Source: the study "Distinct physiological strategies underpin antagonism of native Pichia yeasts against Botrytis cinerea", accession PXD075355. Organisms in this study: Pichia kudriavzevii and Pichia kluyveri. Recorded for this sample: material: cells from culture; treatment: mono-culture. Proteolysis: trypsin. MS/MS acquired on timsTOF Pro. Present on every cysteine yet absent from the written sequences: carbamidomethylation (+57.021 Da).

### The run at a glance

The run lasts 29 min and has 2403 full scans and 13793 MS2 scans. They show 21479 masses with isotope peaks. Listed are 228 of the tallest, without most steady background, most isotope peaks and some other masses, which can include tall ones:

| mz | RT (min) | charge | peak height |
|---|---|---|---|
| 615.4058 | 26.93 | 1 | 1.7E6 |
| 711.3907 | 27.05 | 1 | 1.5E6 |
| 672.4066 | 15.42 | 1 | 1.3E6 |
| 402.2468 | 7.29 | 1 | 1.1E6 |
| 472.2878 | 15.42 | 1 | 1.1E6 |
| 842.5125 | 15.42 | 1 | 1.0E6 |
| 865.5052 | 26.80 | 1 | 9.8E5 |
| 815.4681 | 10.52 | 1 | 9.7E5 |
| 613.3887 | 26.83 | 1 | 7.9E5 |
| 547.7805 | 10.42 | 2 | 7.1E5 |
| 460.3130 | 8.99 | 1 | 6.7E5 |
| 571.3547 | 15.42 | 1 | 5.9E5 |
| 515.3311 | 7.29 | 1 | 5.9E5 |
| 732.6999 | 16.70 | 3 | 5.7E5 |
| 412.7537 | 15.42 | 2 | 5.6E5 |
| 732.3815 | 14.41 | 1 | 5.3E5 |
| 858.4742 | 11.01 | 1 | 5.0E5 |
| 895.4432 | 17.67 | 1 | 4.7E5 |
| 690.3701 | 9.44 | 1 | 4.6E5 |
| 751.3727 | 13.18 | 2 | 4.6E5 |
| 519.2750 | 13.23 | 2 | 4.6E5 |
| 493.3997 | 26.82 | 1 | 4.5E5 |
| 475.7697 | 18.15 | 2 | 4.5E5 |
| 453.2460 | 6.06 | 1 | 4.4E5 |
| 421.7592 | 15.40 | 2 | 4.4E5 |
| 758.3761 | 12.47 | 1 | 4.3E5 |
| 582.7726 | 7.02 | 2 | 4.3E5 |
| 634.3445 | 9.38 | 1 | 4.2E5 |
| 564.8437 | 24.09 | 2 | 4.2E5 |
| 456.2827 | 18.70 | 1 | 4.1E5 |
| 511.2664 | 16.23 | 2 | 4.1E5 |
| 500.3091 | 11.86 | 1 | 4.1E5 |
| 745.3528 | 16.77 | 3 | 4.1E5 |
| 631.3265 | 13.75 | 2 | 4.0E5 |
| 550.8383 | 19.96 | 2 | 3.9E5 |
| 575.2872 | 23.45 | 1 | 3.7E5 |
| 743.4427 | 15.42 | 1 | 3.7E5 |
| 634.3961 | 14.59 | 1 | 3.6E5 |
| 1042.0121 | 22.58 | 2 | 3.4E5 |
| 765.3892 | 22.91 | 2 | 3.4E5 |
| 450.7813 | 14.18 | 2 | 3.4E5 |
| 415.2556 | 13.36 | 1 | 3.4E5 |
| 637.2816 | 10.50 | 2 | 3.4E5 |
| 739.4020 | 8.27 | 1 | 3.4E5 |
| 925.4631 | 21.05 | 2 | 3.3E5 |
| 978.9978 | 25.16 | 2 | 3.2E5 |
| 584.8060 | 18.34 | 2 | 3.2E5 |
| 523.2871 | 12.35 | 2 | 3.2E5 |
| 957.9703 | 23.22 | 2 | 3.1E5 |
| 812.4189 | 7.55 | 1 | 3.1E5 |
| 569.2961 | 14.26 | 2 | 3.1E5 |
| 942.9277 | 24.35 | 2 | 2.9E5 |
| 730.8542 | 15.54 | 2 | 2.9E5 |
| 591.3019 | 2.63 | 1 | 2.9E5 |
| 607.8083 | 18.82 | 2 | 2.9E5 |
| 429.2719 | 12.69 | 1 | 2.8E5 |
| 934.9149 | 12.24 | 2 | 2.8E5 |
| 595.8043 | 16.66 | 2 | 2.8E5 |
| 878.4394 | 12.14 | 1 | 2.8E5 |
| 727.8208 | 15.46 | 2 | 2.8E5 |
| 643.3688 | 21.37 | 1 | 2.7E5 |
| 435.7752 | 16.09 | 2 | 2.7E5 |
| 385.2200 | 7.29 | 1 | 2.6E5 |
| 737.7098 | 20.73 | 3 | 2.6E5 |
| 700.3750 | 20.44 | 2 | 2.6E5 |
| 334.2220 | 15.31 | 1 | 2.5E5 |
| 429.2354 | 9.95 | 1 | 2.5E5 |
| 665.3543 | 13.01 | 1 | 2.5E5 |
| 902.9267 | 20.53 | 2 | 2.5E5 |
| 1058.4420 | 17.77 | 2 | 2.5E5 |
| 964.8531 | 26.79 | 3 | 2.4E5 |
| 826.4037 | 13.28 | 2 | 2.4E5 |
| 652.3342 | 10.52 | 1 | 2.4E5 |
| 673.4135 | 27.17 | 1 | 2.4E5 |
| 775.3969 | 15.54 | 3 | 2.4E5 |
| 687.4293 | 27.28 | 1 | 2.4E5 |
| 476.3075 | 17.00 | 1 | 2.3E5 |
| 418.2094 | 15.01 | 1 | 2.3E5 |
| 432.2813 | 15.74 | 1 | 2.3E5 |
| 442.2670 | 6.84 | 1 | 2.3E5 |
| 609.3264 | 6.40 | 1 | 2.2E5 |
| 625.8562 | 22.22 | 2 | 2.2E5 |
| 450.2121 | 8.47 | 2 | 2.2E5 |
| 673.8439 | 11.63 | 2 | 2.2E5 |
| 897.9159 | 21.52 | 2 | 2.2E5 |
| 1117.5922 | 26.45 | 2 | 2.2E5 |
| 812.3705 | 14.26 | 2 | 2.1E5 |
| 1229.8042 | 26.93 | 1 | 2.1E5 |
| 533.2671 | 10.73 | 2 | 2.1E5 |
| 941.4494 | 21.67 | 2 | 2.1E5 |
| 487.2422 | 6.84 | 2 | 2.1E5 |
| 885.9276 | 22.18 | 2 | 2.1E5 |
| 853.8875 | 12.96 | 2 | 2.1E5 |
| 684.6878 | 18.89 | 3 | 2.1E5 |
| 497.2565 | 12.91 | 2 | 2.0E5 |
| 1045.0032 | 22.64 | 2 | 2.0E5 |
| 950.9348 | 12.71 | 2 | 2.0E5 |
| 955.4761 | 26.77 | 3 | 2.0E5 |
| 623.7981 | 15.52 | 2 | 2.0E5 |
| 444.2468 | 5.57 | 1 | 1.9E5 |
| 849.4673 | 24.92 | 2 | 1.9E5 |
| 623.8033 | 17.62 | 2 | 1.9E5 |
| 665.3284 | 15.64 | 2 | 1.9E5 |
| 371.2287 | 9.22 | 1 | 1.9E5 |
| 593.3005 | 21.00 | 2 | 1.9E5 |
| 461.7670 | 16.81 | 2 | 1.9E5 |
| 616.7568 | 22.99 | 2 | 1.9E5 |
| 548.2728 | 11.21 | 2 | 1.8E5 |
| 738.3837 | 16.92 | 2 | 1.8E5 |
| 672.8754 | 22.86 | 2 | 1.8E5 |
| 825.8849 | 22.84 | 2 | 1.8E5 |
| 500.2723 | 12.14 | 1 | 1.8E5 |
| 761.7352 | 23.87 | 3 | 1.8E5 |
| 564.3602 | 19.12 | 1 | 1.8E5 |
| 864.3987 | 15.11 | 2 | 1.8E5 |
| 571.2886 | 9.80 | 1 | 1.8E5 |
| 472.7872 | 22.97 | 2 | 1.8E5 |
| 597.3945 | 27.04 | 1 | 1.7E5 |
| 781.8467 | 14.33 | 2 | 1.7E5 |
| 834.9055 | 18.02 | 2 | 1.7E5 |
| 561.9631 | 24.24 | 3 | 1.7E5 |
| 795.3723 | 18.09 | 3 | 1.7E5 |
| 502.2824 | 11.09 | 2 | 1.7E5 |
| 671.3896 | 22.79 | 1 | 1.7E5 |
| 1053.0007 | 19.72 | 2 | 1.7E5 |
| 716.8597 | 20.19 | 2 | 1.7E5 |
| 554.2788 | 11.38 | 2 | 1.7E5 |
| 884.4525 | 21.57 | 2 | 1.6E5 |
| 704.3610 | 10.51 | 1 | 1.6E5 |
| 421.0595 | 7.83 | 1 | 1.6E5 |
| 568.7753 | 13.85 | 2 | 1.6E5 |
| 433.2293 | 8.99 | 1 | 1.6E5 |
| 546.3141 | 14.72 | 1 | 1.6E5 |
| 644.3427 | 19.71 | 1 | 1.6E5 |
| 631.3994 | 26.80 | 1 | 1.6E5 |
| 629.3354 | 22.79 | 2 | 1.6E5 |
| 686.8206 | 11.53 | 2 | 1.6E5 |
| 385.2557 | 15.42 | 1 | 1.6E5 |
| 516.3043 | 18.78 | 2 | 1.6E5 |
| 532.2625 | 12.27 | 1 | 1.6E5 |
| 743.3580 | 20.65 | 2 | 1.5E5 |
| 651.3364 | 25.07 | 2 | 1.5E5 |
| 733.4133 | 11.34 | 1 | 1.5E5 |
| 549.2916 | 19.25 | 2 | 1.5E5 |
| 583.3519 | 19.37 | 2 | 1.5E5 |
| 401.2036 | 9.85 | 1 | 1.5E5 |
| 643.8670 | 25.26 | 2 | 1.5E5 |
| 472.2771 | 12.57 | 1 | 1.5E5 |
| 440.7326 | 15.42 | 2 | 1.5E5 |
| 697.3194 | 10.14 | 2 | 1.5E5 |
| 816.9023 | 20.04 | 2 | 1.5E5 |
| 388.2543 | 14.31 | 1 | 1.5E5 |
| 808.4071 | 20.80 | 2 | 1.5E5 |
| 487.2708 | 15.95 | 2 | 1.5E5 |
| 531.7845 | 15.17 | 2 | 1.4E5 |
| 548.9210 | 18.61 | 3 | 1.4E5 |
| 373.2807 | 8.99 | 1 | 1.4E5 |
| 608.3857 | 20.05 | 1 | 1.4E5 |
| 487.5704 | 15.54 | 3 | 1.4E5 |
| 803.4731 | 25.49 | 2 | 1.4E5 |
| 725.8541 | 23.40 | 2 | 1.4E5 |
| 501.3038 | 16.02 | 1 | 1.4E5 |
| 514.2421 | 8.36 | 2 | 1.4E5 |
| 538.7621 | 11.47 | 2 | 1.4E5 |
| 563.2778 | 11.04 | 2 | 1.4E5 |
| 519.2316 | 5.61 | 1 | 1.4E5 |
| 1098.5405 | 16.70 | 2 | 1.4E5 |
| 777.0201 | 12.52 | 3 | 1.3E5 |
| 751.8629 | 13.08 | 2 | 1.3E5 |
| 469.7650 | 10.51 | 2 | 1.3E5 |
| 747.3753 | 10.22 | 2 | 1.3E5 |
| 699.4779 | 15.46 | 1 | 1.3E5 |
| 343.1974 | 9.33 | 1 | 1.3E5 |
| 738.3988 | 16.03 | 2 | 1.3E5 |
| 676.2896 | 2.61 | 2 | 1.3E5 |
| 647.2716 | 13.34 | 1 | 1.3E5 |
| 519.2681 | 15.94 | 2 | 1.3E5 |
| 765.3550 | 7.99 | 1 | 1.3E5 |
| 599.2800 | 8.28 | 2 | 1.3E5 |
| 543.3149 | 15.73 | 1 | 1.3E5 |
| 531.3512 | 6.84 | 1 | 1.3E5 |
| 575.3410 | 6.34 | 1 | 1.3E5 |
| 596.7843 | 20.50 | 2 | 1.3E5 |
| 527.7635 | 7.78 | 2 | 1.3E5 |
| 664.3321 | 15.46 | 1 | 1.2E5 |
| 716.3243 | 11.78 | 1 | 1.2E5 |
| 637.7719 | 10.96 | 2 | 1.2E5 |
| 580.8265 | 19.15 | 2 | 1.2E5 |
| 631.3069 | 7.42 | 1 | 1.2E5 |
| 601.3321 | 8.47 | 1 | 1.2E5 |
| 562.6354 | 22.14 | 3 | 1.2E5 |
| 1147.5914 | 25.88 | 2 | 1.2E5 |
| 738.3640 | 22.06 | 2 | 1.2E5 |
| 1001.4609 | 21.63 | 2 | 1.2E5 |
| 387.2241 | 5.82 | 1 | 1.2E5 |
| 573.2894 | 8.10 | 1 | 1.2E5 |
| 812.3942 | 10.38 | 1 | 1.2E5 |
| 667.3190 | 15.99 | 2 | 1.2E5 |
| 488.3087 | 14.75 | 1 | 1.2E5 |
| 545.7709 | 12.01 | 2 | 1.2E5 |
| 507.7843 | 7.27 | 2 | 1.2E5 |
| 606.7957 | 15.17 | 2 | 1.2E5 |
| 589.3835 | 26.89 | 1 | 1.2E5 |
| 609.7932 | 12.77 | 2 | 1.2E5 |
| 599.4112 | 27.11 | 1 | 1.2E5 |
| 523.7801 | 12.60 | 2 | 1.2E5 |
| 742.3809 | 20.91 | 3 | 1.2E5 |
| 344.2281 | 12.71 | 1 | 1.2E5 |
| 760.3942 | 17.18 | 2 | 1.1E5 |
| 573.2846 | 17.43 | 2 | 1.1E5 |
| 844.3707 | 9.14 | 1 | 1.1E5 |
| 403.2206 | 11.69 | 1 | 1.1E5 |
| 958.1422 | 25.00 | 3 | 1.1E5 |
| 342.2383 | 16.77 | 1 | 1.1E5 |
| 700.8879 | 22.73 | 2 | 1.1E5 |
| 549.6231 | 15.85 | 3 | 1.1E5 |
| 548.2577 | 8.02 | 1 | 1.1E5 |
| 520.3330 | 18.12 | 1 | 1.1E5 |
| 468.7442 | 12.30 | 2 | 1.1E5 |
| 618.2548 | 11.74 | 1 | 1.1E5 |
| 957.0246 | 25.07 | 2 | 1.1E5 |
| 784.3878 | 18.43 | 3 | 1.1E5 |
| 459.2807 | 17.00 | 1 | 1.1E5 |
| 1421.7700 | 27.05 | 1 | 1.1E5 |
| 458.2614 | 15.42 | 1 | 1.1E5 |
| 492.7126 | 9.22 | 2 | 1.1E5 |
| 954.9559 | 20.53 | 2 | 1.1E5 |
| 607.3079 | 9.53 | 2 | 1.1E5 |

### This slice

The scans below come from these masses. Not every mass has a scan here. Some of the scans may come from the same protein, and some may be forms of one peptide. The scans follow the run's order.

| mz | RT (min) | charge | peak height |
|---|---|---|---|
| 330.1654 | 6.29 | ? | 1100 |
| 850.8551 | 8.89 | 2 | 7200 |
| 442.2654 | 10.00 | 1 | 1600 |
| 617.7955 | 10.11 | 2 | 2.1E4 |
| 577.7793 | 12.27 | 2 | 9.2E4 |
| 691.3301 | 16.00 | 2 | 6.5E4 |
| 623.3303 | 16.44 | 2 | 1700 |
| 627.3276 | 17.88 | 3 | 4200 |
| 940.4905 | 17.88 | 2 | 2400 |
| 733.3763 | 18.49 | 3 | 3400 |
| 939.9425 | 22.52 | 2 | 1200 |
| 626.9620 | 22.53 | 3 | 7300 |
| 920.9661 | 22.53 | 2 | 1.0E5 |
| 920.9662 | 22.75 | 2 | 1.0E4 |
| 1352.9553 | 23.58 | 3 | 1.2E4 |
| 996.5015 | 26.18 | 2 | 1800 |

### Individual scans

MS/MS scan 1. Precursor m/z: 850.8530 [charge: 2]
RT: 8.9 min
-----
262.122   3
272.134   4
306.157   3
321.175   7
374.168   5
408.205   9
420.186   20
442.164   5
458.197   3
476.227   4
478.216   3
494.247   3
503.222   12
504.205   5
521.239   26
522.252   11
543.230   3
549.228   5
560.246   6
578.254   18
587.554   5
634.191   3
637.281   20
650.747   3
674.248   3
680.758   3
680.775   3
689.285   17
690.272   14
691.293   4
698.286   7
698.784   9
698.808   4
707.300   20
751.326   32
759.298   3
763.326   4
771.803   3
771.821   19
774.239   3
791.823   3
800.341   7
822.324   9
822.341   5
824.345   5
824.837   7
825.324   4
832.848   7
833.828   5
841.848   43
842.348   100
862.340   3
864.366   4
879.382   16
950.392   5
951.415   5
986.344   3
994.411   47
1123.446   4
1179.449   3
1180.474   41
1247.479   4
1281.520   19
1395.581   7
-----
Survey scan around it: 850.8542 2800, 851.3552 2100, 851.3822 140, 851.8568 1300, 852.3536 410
Sequence: TGFNTGEDQNDNSSSK (secure)
Protein: GH16 domain-containing protein (C5L36_0B04290, A0A2U9R235)
Ion assignments: {"321.18": "y3", "408.21": "y4", "420.19": "b4", "503.22": "b5-H2O", "504.21": "b5-NH3", "521.24": "b5", "522.25": "y5", "560.25": "b6-H2O", "578.25": "b6", "637.28": "y6", "689.29": "b7-H2O", "690.27": "b7-NH3", "698.29": "y13++", "698.78": "y13++ 13C", "707.30": "b7", "751.33": "y7", "771.82": "y14++", "791.82": "y15-NH3++", "800.34": "y15++", "822.32": "b8", "841.85": "precursor-H2O++", "842.35": "precursor-NH3++", "862.34": "y8-NH3", "879.38": "y8", "950.39": "b9", "994.41": "y9", "1123.45": "y10", "1179.45": "b11", "1180.47": "y11", "1281.52": "y12", "1395.58": "y13"}

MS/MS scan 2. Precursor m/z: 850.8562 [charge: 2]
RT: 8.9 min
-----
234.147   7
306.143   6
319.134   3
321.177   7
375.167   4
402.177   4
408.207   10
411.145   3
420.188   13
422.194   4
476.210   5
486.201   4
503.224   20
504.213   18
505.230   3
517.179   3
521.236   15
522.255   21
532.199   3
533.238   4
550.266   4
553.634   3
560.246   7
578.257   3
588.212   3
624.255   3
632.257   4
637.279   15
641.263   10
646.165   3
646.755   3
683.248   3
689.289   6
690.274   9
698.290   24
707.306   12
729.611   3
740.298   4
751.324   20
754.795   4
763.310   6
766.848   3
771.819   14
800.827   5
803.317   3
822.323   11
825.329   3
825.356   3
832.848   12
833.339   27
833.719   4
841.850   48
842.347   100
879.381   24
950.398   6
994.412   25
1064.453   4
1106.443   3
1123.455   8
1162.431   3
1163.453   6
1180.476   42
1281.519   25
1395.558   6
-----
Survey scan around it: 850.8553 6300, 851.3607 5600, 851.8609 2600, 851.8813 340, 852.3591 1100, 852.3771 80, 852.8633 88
Same precursor as scan 1 and at about the same time. Shared peaks include scan 1's y8, y9, y10, y11, y12, y13, y13++ and y14++.
Sequence: TGFNTGEDQNDNSSSK (secure)
Protein: GH16 domain-containing protein (C5L36_0B04290, A0A2U9R235)
Ion assignments: {"234.15": "y2", "306.14": "b3", "321.18": "y3", "402.18": "b4-H2O", "408.21": "y4", "420.19": "b4", "503.22": "b5-H2O", "504.21": "b5-NH3", "505.23": "y5-NH3", "521.24": "b5", "522.26": "y5", "550.27": "a6", "560.25": "b6-H2O", "578.26": "b6", "632.26": "y12-H2O++", "637.28": "y6", "641.26": "y12++", "689.29": "b7-H2O", "690.27": "b7-NH3", "698.29": "y13++", "707.31": "b7", "751.32": "y7", "763.31": "y14-NH3++", "771.82": "y14++", "822.32": "b8", "841.85": "precursor-H2O++", "842.35": "precursor-NH3++", "879.38": "y8", "950.40": "b9", "994.41": "y9", "1106.44": "y10-NH3", "1123.46": "y10", "1162.43": "b11-NH3", "1163.45": "y11-NH3", "1180.48": "y11", "1281.52": "y12", "1395.56": "y13"}

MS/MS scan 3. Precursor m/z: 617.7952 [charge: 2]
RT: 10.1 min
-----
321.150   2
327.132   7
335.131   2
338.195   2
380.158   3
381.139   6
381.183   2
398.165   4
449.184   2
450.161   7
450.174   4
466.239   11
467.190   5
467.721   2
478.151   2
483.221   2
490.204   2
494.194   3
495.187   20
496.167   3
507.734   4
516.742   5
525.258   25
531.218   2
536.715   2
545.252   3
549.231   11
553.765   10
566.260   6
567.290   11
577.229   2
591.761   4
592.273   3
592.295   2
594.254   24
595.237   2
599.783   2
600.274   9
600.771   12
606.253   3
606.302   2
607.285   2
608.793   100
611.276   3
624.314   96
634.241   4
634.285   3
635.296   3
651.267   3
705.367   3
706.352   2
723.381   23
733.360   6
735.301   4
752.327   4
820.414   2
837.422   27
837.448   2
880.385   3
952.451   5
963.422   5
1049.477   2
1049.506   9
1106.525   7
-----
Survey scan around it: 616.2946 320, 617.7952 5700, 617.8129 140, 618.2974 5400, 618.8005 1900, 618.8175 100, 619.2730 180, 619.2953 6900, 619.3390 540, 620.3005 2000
Sequence: QGPDNVGTQYR (secure)
Protein: peptide-methionine (S)-S-oxide reductase (BOH78_4560, A0A1V2LGR3)
Ion assignments: {"327.13": "PDN internal", "380.16": "b4-H2O", "381.14": "b4-NH3", "398.17": "b4", "466.24": "y3", "467.72": "y8-H2O++", "483.22": "PDNVG internal", "494.19": "b5-H2O", "495.19": "b5-NH3", "516.74": "y9-NH3++", "525.26": "y9++", "545.25": "y10-NH3++", "553.77": "y10++", "567.29": "y4", "594.25": "b6-NH3", "606.30": "y5-H2O", "607.29": "y5-NH3", "608.79": "precursor-H2O++", "611.28": "b6", "624.31": "y5", "651.27": "b7-NH3", "705.37": "y6-H2O", "706.35": "y6-NH3", "723.38": "y6", "752.33": "b8-NH3", "837.42": "y7", "880.39": "b9-NH3", "952.45": "y8", "1049.51": "y9", "1106.53": "y10"}

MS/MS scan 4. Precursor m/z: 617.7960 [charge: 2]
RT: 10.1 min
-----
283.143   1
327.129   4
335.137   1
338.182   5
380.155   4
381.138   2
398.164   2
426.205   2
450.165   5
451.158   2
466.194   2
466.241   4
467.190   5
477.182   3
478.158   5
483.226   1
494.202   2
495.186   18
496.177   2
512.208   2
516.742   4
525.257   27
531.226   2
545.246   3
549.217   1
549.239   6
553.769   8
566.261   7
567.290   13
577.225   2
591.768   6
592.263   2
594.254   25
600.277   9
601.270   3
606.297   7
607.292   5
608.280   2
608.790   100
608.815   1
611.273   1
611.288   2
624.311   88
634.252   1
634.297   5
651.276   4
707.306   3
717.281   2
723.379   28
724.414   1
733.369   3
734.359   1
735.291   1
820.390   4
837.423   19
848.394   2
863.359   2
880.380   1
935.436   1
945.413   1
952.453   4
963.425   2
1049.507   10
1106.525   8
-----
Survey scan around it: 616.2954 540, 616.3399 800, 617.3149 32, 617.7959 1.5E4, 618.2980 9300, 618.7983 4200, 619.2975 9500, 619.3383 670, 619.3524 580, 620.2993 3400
Same precursor as scan 3 and at about the same time. The peaks in common include scan 3's y5, y6, y7, y8, y9, y9++, y10 and y10++.
Sequence: QGPDNVGTQYR (secure)
Protein: peptide-methionine (S)-S-oxide reductase (BOH78_4560, A0A1V2LGR3)
Ion assignments: {"283.14": "b3", "327.13": "PDN internal", "338.18": "y2", "380.16": "b4-H2O", "381.14": "b4-NH3", "398.16": "b4", "466.24": "y3", "494.20": "b5-H2O", "495.19": "b5-NH3", "512.21": "b5", "516.74": "y9-NH3++", "525.26": "y9++", "545.25": "y10-NH3++", "553.77": "y10++", "567.29": "y4", "594.25": "b6-NH3", "606.30": "y5-H2O", "607.29": "y5-NH3", "608.79": "precursor-H2O++", "611.27": "b6", "624.31": "y5", "651.28": "b7-NH3", "723.38": "y6", "820.39": "y7-NH3", "837.42": "y7", "880.38": "b9-NH3", "935.44": "y8-NH3", "952.45": "y8", "1049.51": "y9", "1106.53": "y10"}

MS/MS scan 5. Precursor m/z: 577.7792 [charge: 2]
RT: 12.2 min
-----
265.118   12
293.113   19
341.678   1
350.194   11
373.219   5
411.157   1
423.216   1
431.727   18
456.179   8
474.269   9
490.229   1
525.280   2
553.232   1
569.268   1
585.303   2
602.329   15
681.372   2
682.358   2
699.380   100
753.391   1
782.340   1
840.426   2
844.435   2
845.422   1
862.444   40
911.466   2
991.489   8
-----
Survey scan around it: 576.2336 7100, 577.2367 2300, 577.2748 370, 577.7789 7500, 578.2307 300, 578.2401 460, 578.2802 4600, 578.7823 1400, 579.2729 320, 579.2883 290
Sequence: YEYPQTPTR (secure)
Protein: GH16 domain-containing protein (C5L36_0B04290, A0A2U9R235)
Ion assignments: {"265.12": "a2", "293.11": "b2", "341.68": "y6-NH3++", "350.19": "y6++", "373.22": "y3", "423.22": "y7-NH3++", "431.73": "y7++", "456.18": "b3", "474.27": "y4", "490.23": "YPQT internal", "553.23": "b4", "569.27": "precursor-NH3++", "585.30": "y5-NH3", "602.33": "y5", "681.37": "y6-H2O", "682.36": "y6-NH3", "699.38": "y6", "782.34": "b6", "844.44": "y7-H2O", "845.42": "y7-NH3", "862.44": "y7", "991.49": "y8"}

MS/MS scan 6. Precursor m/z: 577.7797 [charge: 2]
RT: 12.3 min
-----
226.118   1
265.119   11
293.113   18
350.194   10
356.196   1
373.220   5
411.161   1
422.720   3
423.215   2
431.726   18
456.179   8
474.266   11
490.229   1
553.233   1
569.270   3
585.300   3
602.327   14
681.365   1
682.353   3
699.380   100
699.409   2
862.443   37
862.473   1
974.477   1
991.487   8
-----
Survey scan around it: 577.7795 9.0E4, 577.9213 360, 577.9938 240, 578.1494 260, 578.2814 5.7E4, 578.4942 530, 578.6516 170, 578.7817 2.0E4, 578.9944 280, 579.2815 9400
Same precursor as scan 5 and at about the same time. Recurring here: scan 5's y3, y4, y5, y6, y6++, y7, y7++ and y8.
Sequence: YEYPQTPTR (secure)
Protein: GH16 domain-containing protein (C5L36_0B04290, A0A2U9R235)
Ion assignments: {"226.12": "PQ internal", "265.12": "a2", "293.11": "b2", "350.19": "y6++", "356.20": "y3-NH3", "373.22": "y3", "422.72": "y7-H2O++", "423.22": "y7-NH3++", "431.73": "y7++", "456.18": "b3", "474.27": "y4", "490.23": "YPQT internal", "553.23": "b4", "569.27": "precursor-NH3++", "585.30": "y5-NH3", "602.33": "y5", "681.37": "y6-H2O", "682.35": "y6-NH3", "699.38": "y6", "862.44": "y7", "991.49": "y8"}

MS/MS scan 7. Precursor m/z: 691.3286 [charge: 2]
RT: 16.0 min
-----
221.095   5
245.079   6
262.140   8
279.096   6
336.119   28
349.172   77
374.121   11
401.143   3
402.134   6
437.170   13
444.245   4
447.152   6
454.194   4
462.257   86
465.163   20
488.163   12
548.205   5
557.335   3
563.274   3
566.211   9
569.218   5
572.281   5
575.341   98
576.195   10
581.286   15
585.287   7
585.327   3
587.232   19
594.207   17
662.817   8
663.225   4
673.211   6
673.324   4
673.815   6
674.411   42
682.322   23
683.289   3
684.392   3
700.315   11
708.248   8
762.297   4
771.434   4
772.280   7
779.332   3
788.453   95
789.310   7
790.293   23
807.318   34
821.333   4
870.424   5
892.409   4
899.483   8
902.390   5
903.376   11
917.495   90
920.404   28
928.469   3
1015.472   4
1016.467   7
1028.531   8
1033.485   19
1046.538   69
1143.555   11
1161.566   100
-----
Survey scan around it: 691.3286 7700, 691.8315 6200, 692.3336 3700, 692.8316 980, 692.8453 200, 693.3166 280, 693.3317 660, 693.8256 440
Sequence: GYDEENVIISDK (secure)
Protein: GH16 domain-containing protein (C5L36_0B04290, A0A2U9R235)
Ion assignments: {"221.10": "b2", "245.08": "DE internal", "262.14": "y2", "279.10": "YD internal", "336.12": "b3", "349.17": "y3", "374.12": "DEE internal", "437.17": "a4", "444.25": "y4-H2O", "447.15": "b4-H2O", "462.26": "y4", "465.16": "b4", "488.16": "DEEN internal", "557.34": "y5-H2O", "566.21": "a5", "572.28": "y10-H2O++", "575.34": "y5", "576.20": "b5-H2O", "581.29": "y10++", "594.21": "b5", "662.82": "y11++", "674.41": "y6", "682.32": "precursor-H2O++", "708.25": "b6", "788.45": "y7", "789.31": "b7-H2O", "790.29": "b7-NH3", "807.32": "b7", "892.41": "a8", "899.48": "y8-H2O", "902.39": "b8-H2O", "903.38": "b8-NH3", "917.50": "y8", "920.40": "b8", "1015.47": "b9-H2O", "1016.47": "b9-NH3", "1028.53": "y9-H2O", "1033.49": "b9", "1046.54": "y9", "1143.56": "y10-H2O", "1161.57": "y10"}

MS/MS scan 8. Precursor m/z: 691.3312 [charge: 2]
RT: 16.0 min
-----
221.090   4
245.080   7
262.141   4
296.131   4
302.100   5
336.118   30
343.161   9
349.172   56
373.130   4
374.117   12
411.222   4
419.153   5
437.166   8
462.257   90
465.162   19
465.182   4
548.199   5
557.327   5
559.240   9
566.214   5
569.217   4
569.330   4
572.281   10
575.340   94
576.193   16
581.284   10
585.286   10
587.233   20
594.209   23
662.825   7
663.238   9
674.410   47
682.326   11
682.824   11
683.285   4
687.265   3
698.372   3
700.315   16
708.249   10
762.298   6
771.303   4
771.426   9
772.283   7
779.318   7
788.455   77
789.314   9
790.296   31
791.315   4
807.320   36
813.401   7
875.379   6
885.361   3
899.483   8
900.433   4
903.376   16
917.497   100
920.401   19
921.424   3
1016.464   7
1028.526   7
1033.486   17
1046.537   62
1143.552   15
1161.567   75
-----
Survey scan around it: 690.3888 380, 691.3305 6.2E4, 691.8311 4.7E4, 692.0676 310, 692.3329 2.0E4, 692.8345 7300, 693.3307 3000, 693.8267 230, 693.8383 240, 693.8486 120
The same precursor as scan 7 and at about the same time. Recurring here: that scan's y5, y6, y7, y8, y9, y10, y10++ and y11++.
Sequence: GYDEENVIISDK (secure)
Protein: GH16 domain-containing protein (C5L36_0B04290, A0A2U9R235)
Ion assignments: {"221.09": "b2", "262.14": "y2", "336.12": "b3", "343.16": "ENV internal", "349.17": "y3", "437.17": "a4", "462.26": "y4", "465.16": "b4", "557.33": "y5-H2O", "566.21": "a5", "572.28": "y10-H2O++", "575.34": "y5", "576.19": "b5-H2O", "581.28": "y10++", "594.21": "b5", "662.83": "y11++", "674.41": "y6", "682.33": "precursor-H2O++", "682.82": "precursor-NH3++", "708.25": "b6", "771.43": "y7-NH3", "779.32": "a7", "788.46": "y7", "789.31": "b7-H2O", "790.30": "b7-NH3", "807.32": "b7", "899.48": "y8-H2O", "903.38": "b8-NH3", "917.50": "y8", "920.40": "b8", "1016.46": "b9-NH3", "1028.53": "y9-H2O", "1033.49": "b9", "1046.54": "y9", "1143.55": "y10-H2O", "1161.57": "y10"}

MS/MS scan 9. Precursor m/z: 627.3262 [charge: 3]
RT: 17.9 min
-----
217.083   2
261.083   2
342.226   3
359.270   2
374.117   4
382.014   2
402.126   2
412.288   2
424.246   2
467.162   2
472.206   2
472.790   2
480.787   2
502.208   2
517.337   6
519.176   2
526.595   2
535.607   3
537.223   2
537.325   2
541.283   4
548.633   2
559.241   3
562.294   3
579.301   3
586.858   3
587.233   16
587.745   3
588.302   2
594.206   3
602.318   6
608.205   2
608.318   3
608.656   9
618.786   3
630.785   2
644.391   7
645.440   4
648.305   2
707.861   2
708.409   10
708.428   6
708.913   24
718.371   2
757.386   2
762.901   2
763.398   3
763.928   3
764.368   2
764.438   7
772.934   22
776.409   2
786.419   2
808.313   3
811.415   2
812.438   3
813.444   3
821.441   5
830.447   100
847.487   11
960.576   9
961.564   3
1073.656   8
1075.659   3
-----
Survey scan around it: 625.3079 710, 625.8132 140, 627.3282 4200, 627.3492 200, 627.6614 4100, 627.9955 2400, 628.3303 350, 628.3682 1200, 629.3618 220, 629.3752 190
Relative to scan 8, this peptide measures about 498.31 Da heavier. The peaks in common include scan 8's b5. Moved by the same mass, divided by the ion's charge: scan 8's y3 to 847.49 (y8 here), y4 to 960.58 (y9 here), y5 to 1073.66 (y10 here), y10++ to 830.45 (y15++ here).
Sequence: GYDEENVIISDKGTVIK (secure)
Protein: GH16 domain-containing protein (C5L36_0B04290, A0A2U9R235)
Ion assignments: {"359.27": "y3", "374.12": "DEE internal", "424.25": "y8++", "472.21": "EENV internal", "480.79": "y9++", "517.34": "y5", "537.33": "y10++", "586.86": "y11++", "594.21": "b5", "608.32": "y16+++", "645.44": "y6", "708.41": "y13++", "763.93": "y14-H2O++", "772.93": "y14++", "821.44": "y15-H2O++", "830.45": "y15++", "847.49": "y8", "960.58": "y9", "1073.66": "y10"}

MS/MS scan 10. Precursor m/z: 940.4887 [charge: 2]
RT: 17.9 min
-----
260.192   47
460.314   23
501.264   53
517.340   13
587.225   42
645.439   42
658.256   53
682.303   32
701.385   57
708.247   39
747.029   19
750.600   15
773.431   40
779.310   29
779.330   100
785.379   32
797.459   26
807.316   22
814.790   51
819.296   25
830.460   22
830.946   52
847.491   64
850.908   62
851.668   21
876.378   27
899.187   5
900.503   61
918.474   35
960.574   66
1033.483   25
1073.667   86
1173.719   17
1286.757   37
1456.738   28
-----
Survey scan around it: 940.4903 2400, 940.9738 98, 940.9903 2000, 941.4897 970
Same neutral mass as scan 9, at another charge and at about the same time. Shared peaks include that scan's y5, y6, y8, y9, y10 and y15++.
Sequence: GYDEENVIISDKGTVIK (secure)
Protein: GH16 domain-containing protein (C5L36_0B04290, A0A2U9R235)
Ion assignments: {"460.31": "y4", "517.34": "y5", "645.44": "y6", "708.25": "b6", "807.32": "b7", "830.46": "y15++", "847.49": "y8", "960.57": "y9", "1033.48": "b9", "1073.67": "y10", "1286.76": "y12"}

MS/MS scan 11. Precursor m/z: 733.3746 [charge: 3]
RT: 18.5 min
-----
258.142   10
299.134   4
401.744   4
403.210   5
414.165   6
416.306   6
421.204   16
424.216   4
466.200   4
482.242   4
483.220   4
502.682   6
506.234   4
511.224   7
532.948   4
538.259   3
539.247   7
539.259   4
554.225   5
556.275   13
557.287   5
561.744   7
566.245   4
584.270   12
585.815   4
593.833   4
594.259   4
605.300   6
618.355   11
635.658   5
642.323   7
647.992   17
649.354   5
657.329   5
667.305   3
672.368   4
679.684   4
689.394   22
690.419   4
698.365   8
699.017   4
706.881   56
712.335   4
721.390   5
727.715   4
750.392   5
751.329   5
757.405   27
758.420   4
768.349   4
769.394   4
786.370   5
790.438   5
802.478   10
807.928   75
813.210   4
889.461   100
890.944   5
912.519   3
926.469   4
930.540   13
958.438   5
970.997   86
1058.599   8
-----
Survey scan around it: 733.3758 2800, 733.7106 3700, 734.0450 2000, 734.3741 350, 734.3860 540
Sequence: SGIYYTTPEQQQIASDLKR (secure)
Protein: peptide-methionine (S)-S-oxide reductase (BOH78_4560, A0A1V2LGR3)
Ion assignments: {"258.14": "b3", "401.74": "y7++", "483.22": "PEQQ internal", "556.28": "a5", "584.27": "b5", "593.83": "y10++", "618.36": "y5", "649.35": "y11-H2O++", "667.31": "b6-H2O", "672.37": "y6-NH3", "689.39": "y6", "698.37": "y12-NH3++", "706.88": "y12++", "757.41": "y13++", "786.37": "b7", "802.48": "y7", "807.93": "y14++", "889.46": "y15++", "930.54": "y8", "971.00": "y16++", "1058.60": "y9"}

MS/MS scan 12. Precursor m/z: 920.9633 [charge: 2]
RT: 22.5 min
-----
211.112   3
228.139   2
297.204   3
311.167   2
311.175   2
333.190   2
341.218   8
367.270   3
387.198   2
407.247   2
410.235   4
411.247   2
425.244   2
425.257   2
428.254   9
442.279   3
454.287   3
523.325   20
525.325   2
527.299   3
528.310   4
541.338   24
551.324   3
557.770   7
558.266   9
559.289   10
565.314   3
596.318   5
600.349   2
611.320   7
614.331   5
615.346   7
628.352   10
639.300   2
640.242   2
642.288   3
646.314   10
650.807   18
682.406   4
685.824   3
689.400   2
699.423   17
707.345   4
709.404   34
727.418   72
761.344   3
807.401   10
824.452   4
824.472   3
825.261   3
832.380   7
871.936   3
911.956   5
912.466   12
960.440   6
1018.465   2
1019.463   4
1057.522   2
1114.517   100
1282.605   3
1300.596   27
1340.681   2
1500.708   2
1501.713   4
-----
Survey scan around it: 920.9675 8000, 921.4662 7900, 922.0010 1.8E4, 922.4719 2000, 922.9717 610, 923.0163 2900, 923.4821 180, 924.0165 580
Sequence: VQLSIWPGGAADSPEGTR (secure)
Protein: GH16 domain-containing protein (C5L36_0B04290, A0A2U9R235)
Ion assignments: {"333.19": "y3", "341.22": "b3", "410.24": "b4-H2O", "428.25": "b4", "523.33": "b5-H2O", "541.34": "b5", "557.77": "y12++", "559.29": "y5", "642.29": "y13-NH3++", "646.31": "y6", "650.81": "y13++", "699.42": "a6", "707.35": "y14++", "709.40": "b6-H2O", "727.42": "b6", "761.34": "y7", "807.40": "y16++", "824.47": "b7", "832.38": "y8", "911.96": "precursor-H2O++", "912.47": "precursor-NH3++", "960.44": "y10", "1114.52": "y12", "1282.61": "y13-H2O", "1300.60": "y13", "1500.71": "y15"}

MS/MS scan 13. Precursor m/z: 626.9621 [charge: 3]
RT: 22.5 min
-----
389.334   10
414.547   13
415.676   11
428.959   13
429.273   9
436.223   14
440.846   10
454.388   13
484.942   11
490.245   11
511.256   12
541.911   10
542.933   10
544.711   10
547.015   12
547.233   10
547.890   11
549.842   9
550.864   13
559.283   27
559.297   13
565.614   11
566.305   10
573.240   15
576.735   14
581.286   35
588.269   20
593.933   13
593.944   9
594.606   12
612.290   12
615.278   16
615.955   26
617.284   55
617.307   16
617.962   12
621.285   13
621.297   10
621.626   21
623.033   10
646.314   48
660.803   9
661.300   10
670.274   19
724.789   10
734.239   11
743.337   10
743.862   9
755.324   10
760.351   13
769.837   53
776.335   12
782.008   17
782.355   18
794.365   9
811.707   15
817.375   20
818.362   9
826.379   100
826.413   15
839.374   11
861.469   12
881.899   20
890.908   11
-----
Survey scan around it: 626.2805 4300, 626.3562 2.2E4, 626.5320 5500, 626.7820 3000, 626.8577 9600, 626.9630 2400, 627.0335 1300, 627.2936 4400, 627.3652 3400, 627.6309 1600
Sequence: VQLSIWPGGAADSPEGTR, carrying a calcium ion in place of two protons (+37.947 Da) at an undetermined site (outside chance)
Protein: GH16 domain-containing protein (C5L36_0B04290, A0A2U9R235), if the peptide is right
Ion assignments: {"559.28": "y5", "576.74": "y12++", "621.29": "precursor-NH3+++", "646.31": "y6", "769.84": "y15++", "817.38": "y16-H2O++", "826.38": "y16++", "881.90": "y17-NH3++"}

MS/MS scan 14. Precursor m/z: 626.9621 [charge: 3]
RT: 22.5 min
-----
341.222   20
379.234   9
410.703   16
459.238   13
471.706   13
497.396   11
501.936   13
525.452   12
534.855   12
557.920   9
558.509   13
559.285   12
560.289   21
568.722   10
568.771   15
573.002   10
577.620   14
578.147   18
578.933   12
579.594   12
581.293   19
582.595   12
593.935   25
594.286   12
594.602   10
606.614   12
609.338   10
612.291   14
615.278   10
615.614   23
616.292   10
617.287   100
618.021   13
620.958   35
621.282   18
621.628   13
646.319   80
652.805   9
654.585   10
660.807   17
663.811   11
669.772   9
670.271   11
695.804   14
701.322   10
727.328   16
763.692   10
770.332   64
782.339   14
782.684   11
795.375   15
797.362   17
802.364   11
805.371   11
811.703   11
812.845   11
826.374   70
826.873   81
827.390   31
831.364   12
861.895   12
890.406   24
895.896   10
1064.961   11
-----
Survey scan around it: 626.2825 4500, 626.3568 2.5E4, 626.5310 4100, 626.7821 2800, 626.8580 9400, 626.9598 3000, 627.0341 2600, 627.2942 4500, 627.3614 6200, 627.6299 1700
Sequence: VQLSIWPGGAADSPEGTR with a calcium ion in place of two protons (+37.947 Da) (unlocalised) (uncertain)
Protein: GH16 domain-containing protein (C5L36_0B04290, A0A2U9R235), if the peptide is right
Ion assignments: {"341.22": "b3", "559.29": "y5", "620.96": "precursor-H2O+++", "621.28": "precursor-NH3+++", "646.32": "y6", "669.77": "y13++", "670.27": "y13++ 13C", "826.37": "y16++", "826.87": "y16++ 13C", "890.41": "y17++"}

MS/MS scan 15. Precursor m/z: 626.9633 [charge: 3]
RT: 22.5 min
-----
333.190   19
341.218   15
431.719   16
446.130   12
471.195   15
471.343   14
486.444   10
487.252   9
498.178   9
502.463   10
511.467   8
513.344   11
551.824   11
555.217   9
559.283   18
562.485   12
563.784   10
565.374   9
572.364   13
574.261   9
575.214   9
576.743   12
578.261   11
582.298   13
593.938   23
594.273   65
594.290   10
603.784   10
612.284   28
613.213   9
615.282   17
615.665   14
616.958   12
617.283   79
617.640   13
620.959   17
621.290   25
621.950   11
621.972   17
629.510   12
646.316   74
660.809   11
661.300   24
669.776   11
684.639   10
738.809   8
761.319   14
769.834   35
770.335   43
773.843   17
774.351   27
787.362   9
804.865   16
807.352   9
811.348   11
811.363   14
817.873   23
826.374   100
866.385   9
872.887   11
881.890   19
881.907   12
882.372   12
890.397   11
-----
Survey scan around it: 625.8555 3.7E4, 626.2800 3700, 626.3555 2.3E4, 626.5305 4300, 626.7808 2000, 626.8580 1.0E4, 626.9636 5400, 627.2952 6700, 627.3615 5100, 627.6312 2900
Compared with scan 12, the neutral mass is about 37.96 Da heavier. Shared peaks include scan 12's b3, y3, y5 and y6. Moved by the same mass, divided by the ion's charge: scan 12's y12++ to 576.74, y13++ to 669.78, y16++ to 826.37.
Sequence: VQLSIWPGGAADSPEGTR with a potassium ion in place of a proton (+37.956 Da) (unlocalised) (probable)
Protein: GH16 domain-containing protein (C5L36_0B04290, A0A2U9R235)
Ion assignments: {"333.19": "y3", "341.22": "b3", "471.20": "y9++", "559.28": "y5", "576.74": "y12++", "593.94": "y17+++", "620.96": "precursor-H2O+++", "621.29": "precursor-NH3+++", "646.32": "y6", "669.78": "y13++", "761.32": "y15-NH3++", "769.83": "y15++", "770.34": "y15++ 13C", "817.87": "y16-NH3++", "826.37": "y16++", "881.89": "y17-NH3++", "890.40": "y17++"}

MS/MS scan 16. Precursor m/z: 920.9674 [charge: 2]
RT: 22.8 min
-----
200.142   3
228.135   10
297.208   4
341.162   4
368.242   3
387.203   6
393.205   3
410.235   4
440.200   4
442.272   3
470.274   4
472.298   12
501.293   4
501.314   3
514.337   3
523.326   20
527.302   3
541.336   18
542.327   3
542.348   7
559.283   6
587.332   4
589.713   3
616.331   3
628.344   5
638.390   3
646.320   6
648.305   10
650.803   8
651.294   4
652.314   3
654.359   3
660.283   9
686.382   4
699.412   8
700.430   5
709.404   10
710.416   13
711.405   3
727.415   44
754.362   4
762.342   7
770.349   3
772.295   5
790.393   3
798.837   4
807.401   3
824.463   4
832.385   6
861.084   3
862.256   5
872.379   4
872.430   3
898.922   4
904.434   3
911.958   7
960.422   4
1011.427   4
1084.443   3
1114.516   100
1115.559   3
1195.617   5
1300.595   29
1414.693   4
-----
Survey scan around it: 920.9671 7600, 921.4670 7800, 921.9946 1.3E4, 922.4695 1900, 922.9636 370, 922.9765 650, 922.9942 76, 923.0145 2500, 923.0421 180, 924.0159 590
Same precursor as scan 12 and at about the same time. Recurring here: that scan's b7, y5, y6, y8, y12, y13, y13++ and y16++.
Sequence: VQLSIWPGGAADSPEGTR (probable)
Protein: GH16 domain-containing protein (C5L36_0B04290, A0A2U9R235)
Ion assignments: {"200.14": "a2", "228.14": "b2", "341.16": "WPG internal", "387.20": "SIW internal", "410.24": "b4-H2O", "523.33": "b5-H2O", "541.34": "b5", "559.28": "y5", "646.32": "y6", "650.80": "y13++", "709.40": "b6-H2O", "727.42": "b6", "807.40": "y16++", "824.46": "b7", "832.39": "y8", "911.96": "precursor-H2O++", "1114.52": "y12", "1195.62": "b12", "1300.60": "y13"}

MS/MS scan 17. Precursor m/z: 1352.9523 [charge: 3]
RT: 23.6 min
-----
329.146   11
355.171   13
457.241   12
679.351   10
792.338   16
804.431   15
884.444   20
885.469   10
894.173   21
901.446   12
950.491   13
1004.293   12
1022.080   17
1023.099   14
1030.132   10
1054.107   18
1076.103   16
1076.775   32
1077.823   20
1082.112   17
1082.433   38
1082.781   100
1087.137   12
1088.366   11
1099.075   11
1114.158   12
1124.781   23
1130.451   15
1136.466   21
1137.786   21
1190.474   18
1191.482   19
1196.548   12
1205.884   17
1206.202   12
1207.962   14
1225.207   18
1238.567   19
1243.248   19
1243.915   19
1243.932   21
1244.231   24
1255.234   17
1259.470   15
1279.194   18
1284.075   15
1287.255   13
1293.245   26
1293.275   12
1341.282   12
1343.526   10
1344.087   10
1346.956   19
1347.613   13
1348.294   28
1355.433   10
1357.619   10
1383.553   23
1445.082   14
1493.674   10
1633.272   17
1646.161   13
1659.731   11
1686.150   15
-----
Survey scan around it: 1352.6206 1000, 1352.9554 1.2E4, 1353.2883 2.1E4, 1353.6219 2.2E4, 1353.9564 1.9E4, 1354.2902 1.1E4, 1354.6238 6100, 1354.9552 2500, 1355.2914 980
Sequence: no reliable match

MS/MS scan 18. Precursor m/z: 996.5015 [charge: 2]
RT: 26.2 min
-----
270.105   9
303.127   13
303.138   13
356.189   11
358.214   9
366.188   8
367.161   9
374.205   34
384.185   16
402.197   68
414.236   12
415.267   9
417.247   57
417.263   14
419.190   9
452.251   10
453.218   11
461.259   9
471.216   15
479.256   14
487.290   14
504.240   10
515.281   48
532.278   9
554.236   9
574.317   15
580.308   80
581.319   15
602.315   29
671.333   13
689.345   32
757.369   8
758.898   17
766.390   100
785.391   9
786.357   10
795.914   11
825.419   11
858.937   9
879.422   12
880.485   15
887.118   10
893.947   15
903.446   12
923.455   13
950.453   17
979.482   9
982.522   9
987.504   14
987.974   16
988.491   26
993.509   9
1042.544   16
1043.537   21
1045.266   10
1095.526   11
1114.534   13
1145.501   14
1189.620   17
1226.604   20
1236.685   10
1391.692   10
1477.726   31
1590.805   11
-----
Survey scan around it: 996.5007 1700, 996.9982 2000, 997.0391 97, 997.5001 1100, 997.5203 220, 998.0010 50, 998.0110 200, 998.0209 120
Sequence: STGGVISSNFYIWYGNVK (secure)
Protein: GH16 domain-containing protein (C5L36_0B04290, A0A2U9R235)
Ion assignments: {"303.13": "b4", "374.21": "a5", "384.19": "b5-H2O", "402.20": "b5", "417.25": "y4", "487.29": "a6", "515.28": "b6", "574.32": "a7", "580.31": "y5", "602.32": "b7", "671.33": "b8-H2O", "689.35": "b8", "766.39": "y6", "785.39": "b9-H2O", "786.36": "b9-NH3", "795.91": "y13++", "893.95": "y16-NH3++", "950.45": "b10", "987.50": "precursor-H2O++", "987.97": "precursor-NH3++", "1042.54": "y8", "1095.53": "b11-H2O", "1189.62": "y9", "1226.60": "b12", "1477.73": "y12", "1590.81": "y13"}

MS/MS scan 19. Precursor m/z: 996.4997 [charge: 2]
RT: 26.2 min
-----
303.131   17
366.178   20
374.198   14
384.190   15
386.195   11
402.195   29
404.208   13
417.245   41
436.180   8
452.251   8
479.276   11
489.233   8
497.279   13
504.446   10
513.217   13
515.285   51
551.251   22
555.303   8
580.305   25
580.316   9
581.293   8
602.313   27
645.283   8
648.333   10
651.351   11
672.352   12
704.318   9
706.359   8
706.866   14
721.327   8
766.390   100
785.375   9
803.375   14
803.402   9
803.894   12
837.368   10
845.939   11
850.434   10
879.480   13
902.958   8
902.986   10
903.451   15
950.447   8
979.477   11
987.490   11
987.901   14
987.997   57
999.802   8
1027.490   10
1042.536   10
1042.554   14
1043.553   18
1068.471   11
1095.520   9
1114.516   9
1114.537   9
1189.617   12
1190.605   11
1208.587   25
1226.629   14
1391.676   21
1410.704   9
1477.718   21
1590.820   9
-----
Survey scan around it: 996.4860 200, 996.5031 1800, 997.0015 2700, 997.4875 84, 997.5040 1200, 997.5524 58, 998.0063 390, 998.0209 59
The same precursor as scan 18 and at about the same time. Recurring here: scan 18's b12, y4, y5, y6, y8, y9, y12 and y13.
Sequence: STGGVISSNFYIWYGNVK (secure)
Protein: GH16 domain-containing protein (C5L36_0B04290, A0A2U9R235)
Ion assignments: {"303.13": "b4", "384.19": "b5-H2O", "402.20": "b5", "417.25": "y4", "497.28": "b6-H2O", "515.29": "b6", "580.31": "y5", "602.31": "b7", "766.39": "y6", "785.38": "b9-H2O", "803.40": "b9", "879.48": "y7", "950.45": "b10", "987.49": "precursor-H2O++", "988.00": "precursor-NH3++", "1042.54": "y8", "1095.52": "b11-H2O", "1189.62": "y9", "1208.59": "b12-H2O", "1226.63": "b12", "1477.72": "y12", "1590.82": "y13"}

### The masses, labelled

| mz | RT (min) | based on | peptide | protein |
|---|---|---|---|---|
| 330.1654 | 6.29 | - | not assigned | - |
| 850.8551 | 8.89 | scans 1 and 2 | TGFNTGEDQNDNSSSK | GH16 domain-containing protein (A0A2U9R235) |
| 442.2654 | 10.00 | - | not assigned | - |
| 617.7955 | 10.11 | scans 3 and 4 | QGPDNVGTQYR | peptide-methionine (S)-S-oxide reductase (A0A1V2LGR3) |
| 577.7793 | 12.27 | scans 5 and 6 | YEYPQTPTR | GH16 domain-containing protein (A0A2U9R235) |
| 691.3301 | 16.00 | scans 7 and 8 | GYDEENVIISDK | GH16 domain-containing protein (A0A2U9R235) |
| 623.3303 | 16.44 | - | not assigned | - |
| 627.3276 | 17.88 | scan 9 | GYDEENVIISDKGTVIK | GH16 domain-containing protein (A0A2U9R235) |
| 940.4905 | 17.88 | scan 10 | GYDEENVIISDKGTVIK | GH16 domain-containing protein (A0A2U9R235) |
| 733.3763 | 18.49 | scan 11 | SGIYYTTPEQQQIASDLKR | peptide-methionine (S)-S-oxide reductase (A0A1V2LGR3) |
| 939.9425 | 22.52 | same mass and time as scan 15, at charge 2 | VQLSIWPGGAADSPEGTR, carrying a potassium ion in place of a proton (+37.956 Da) at an undetermined site | GH16 domain-containing protein (A0A2U9R235) |
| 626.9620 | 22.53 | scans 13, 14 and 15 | VQLSIWPGGAADSPEGTR and a potassium ion in place of a proton (+37.956 Da), position not fixed by the fragments | GH16 domain-containing protein (A0A2U9R235) |
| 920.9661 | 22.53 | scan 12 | VQLSIWPGGAADSPEGTR | GH16 domain-containing protein (A0A2U9R235) |
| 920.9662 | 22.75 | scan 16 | VQLSIWPGGAADSPEGTR | GH16 domain-containing protein (A0A2U9R235) |
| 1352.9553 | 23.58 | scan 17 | not assigned | - |
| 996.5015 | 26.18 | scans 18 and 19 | STGGVISSNFYIWYGNVK | GH16 domain-containing protein (A0A2U9R235) |

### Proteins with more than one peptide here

- Scans 1, 2, 5, 6, 7, 8, 9, 10, 12, 15, 16, 18 and 19: 6 peptides of GH16 domain-containing protein (C5L36_0B04290, A0A2U9R235). These scans cover residues 119-136, 237-263, 317-333 and 338-353 of its 521 residues. Scans 13 and 14 may belong here too.
- Scans 3, 4 and 11: 2 peptides of peptide-methionine (S)-S-oxide reductase (BOH78_4560, A0A1V2LGR3). These scans cover residues 118-147 of its 484 residues.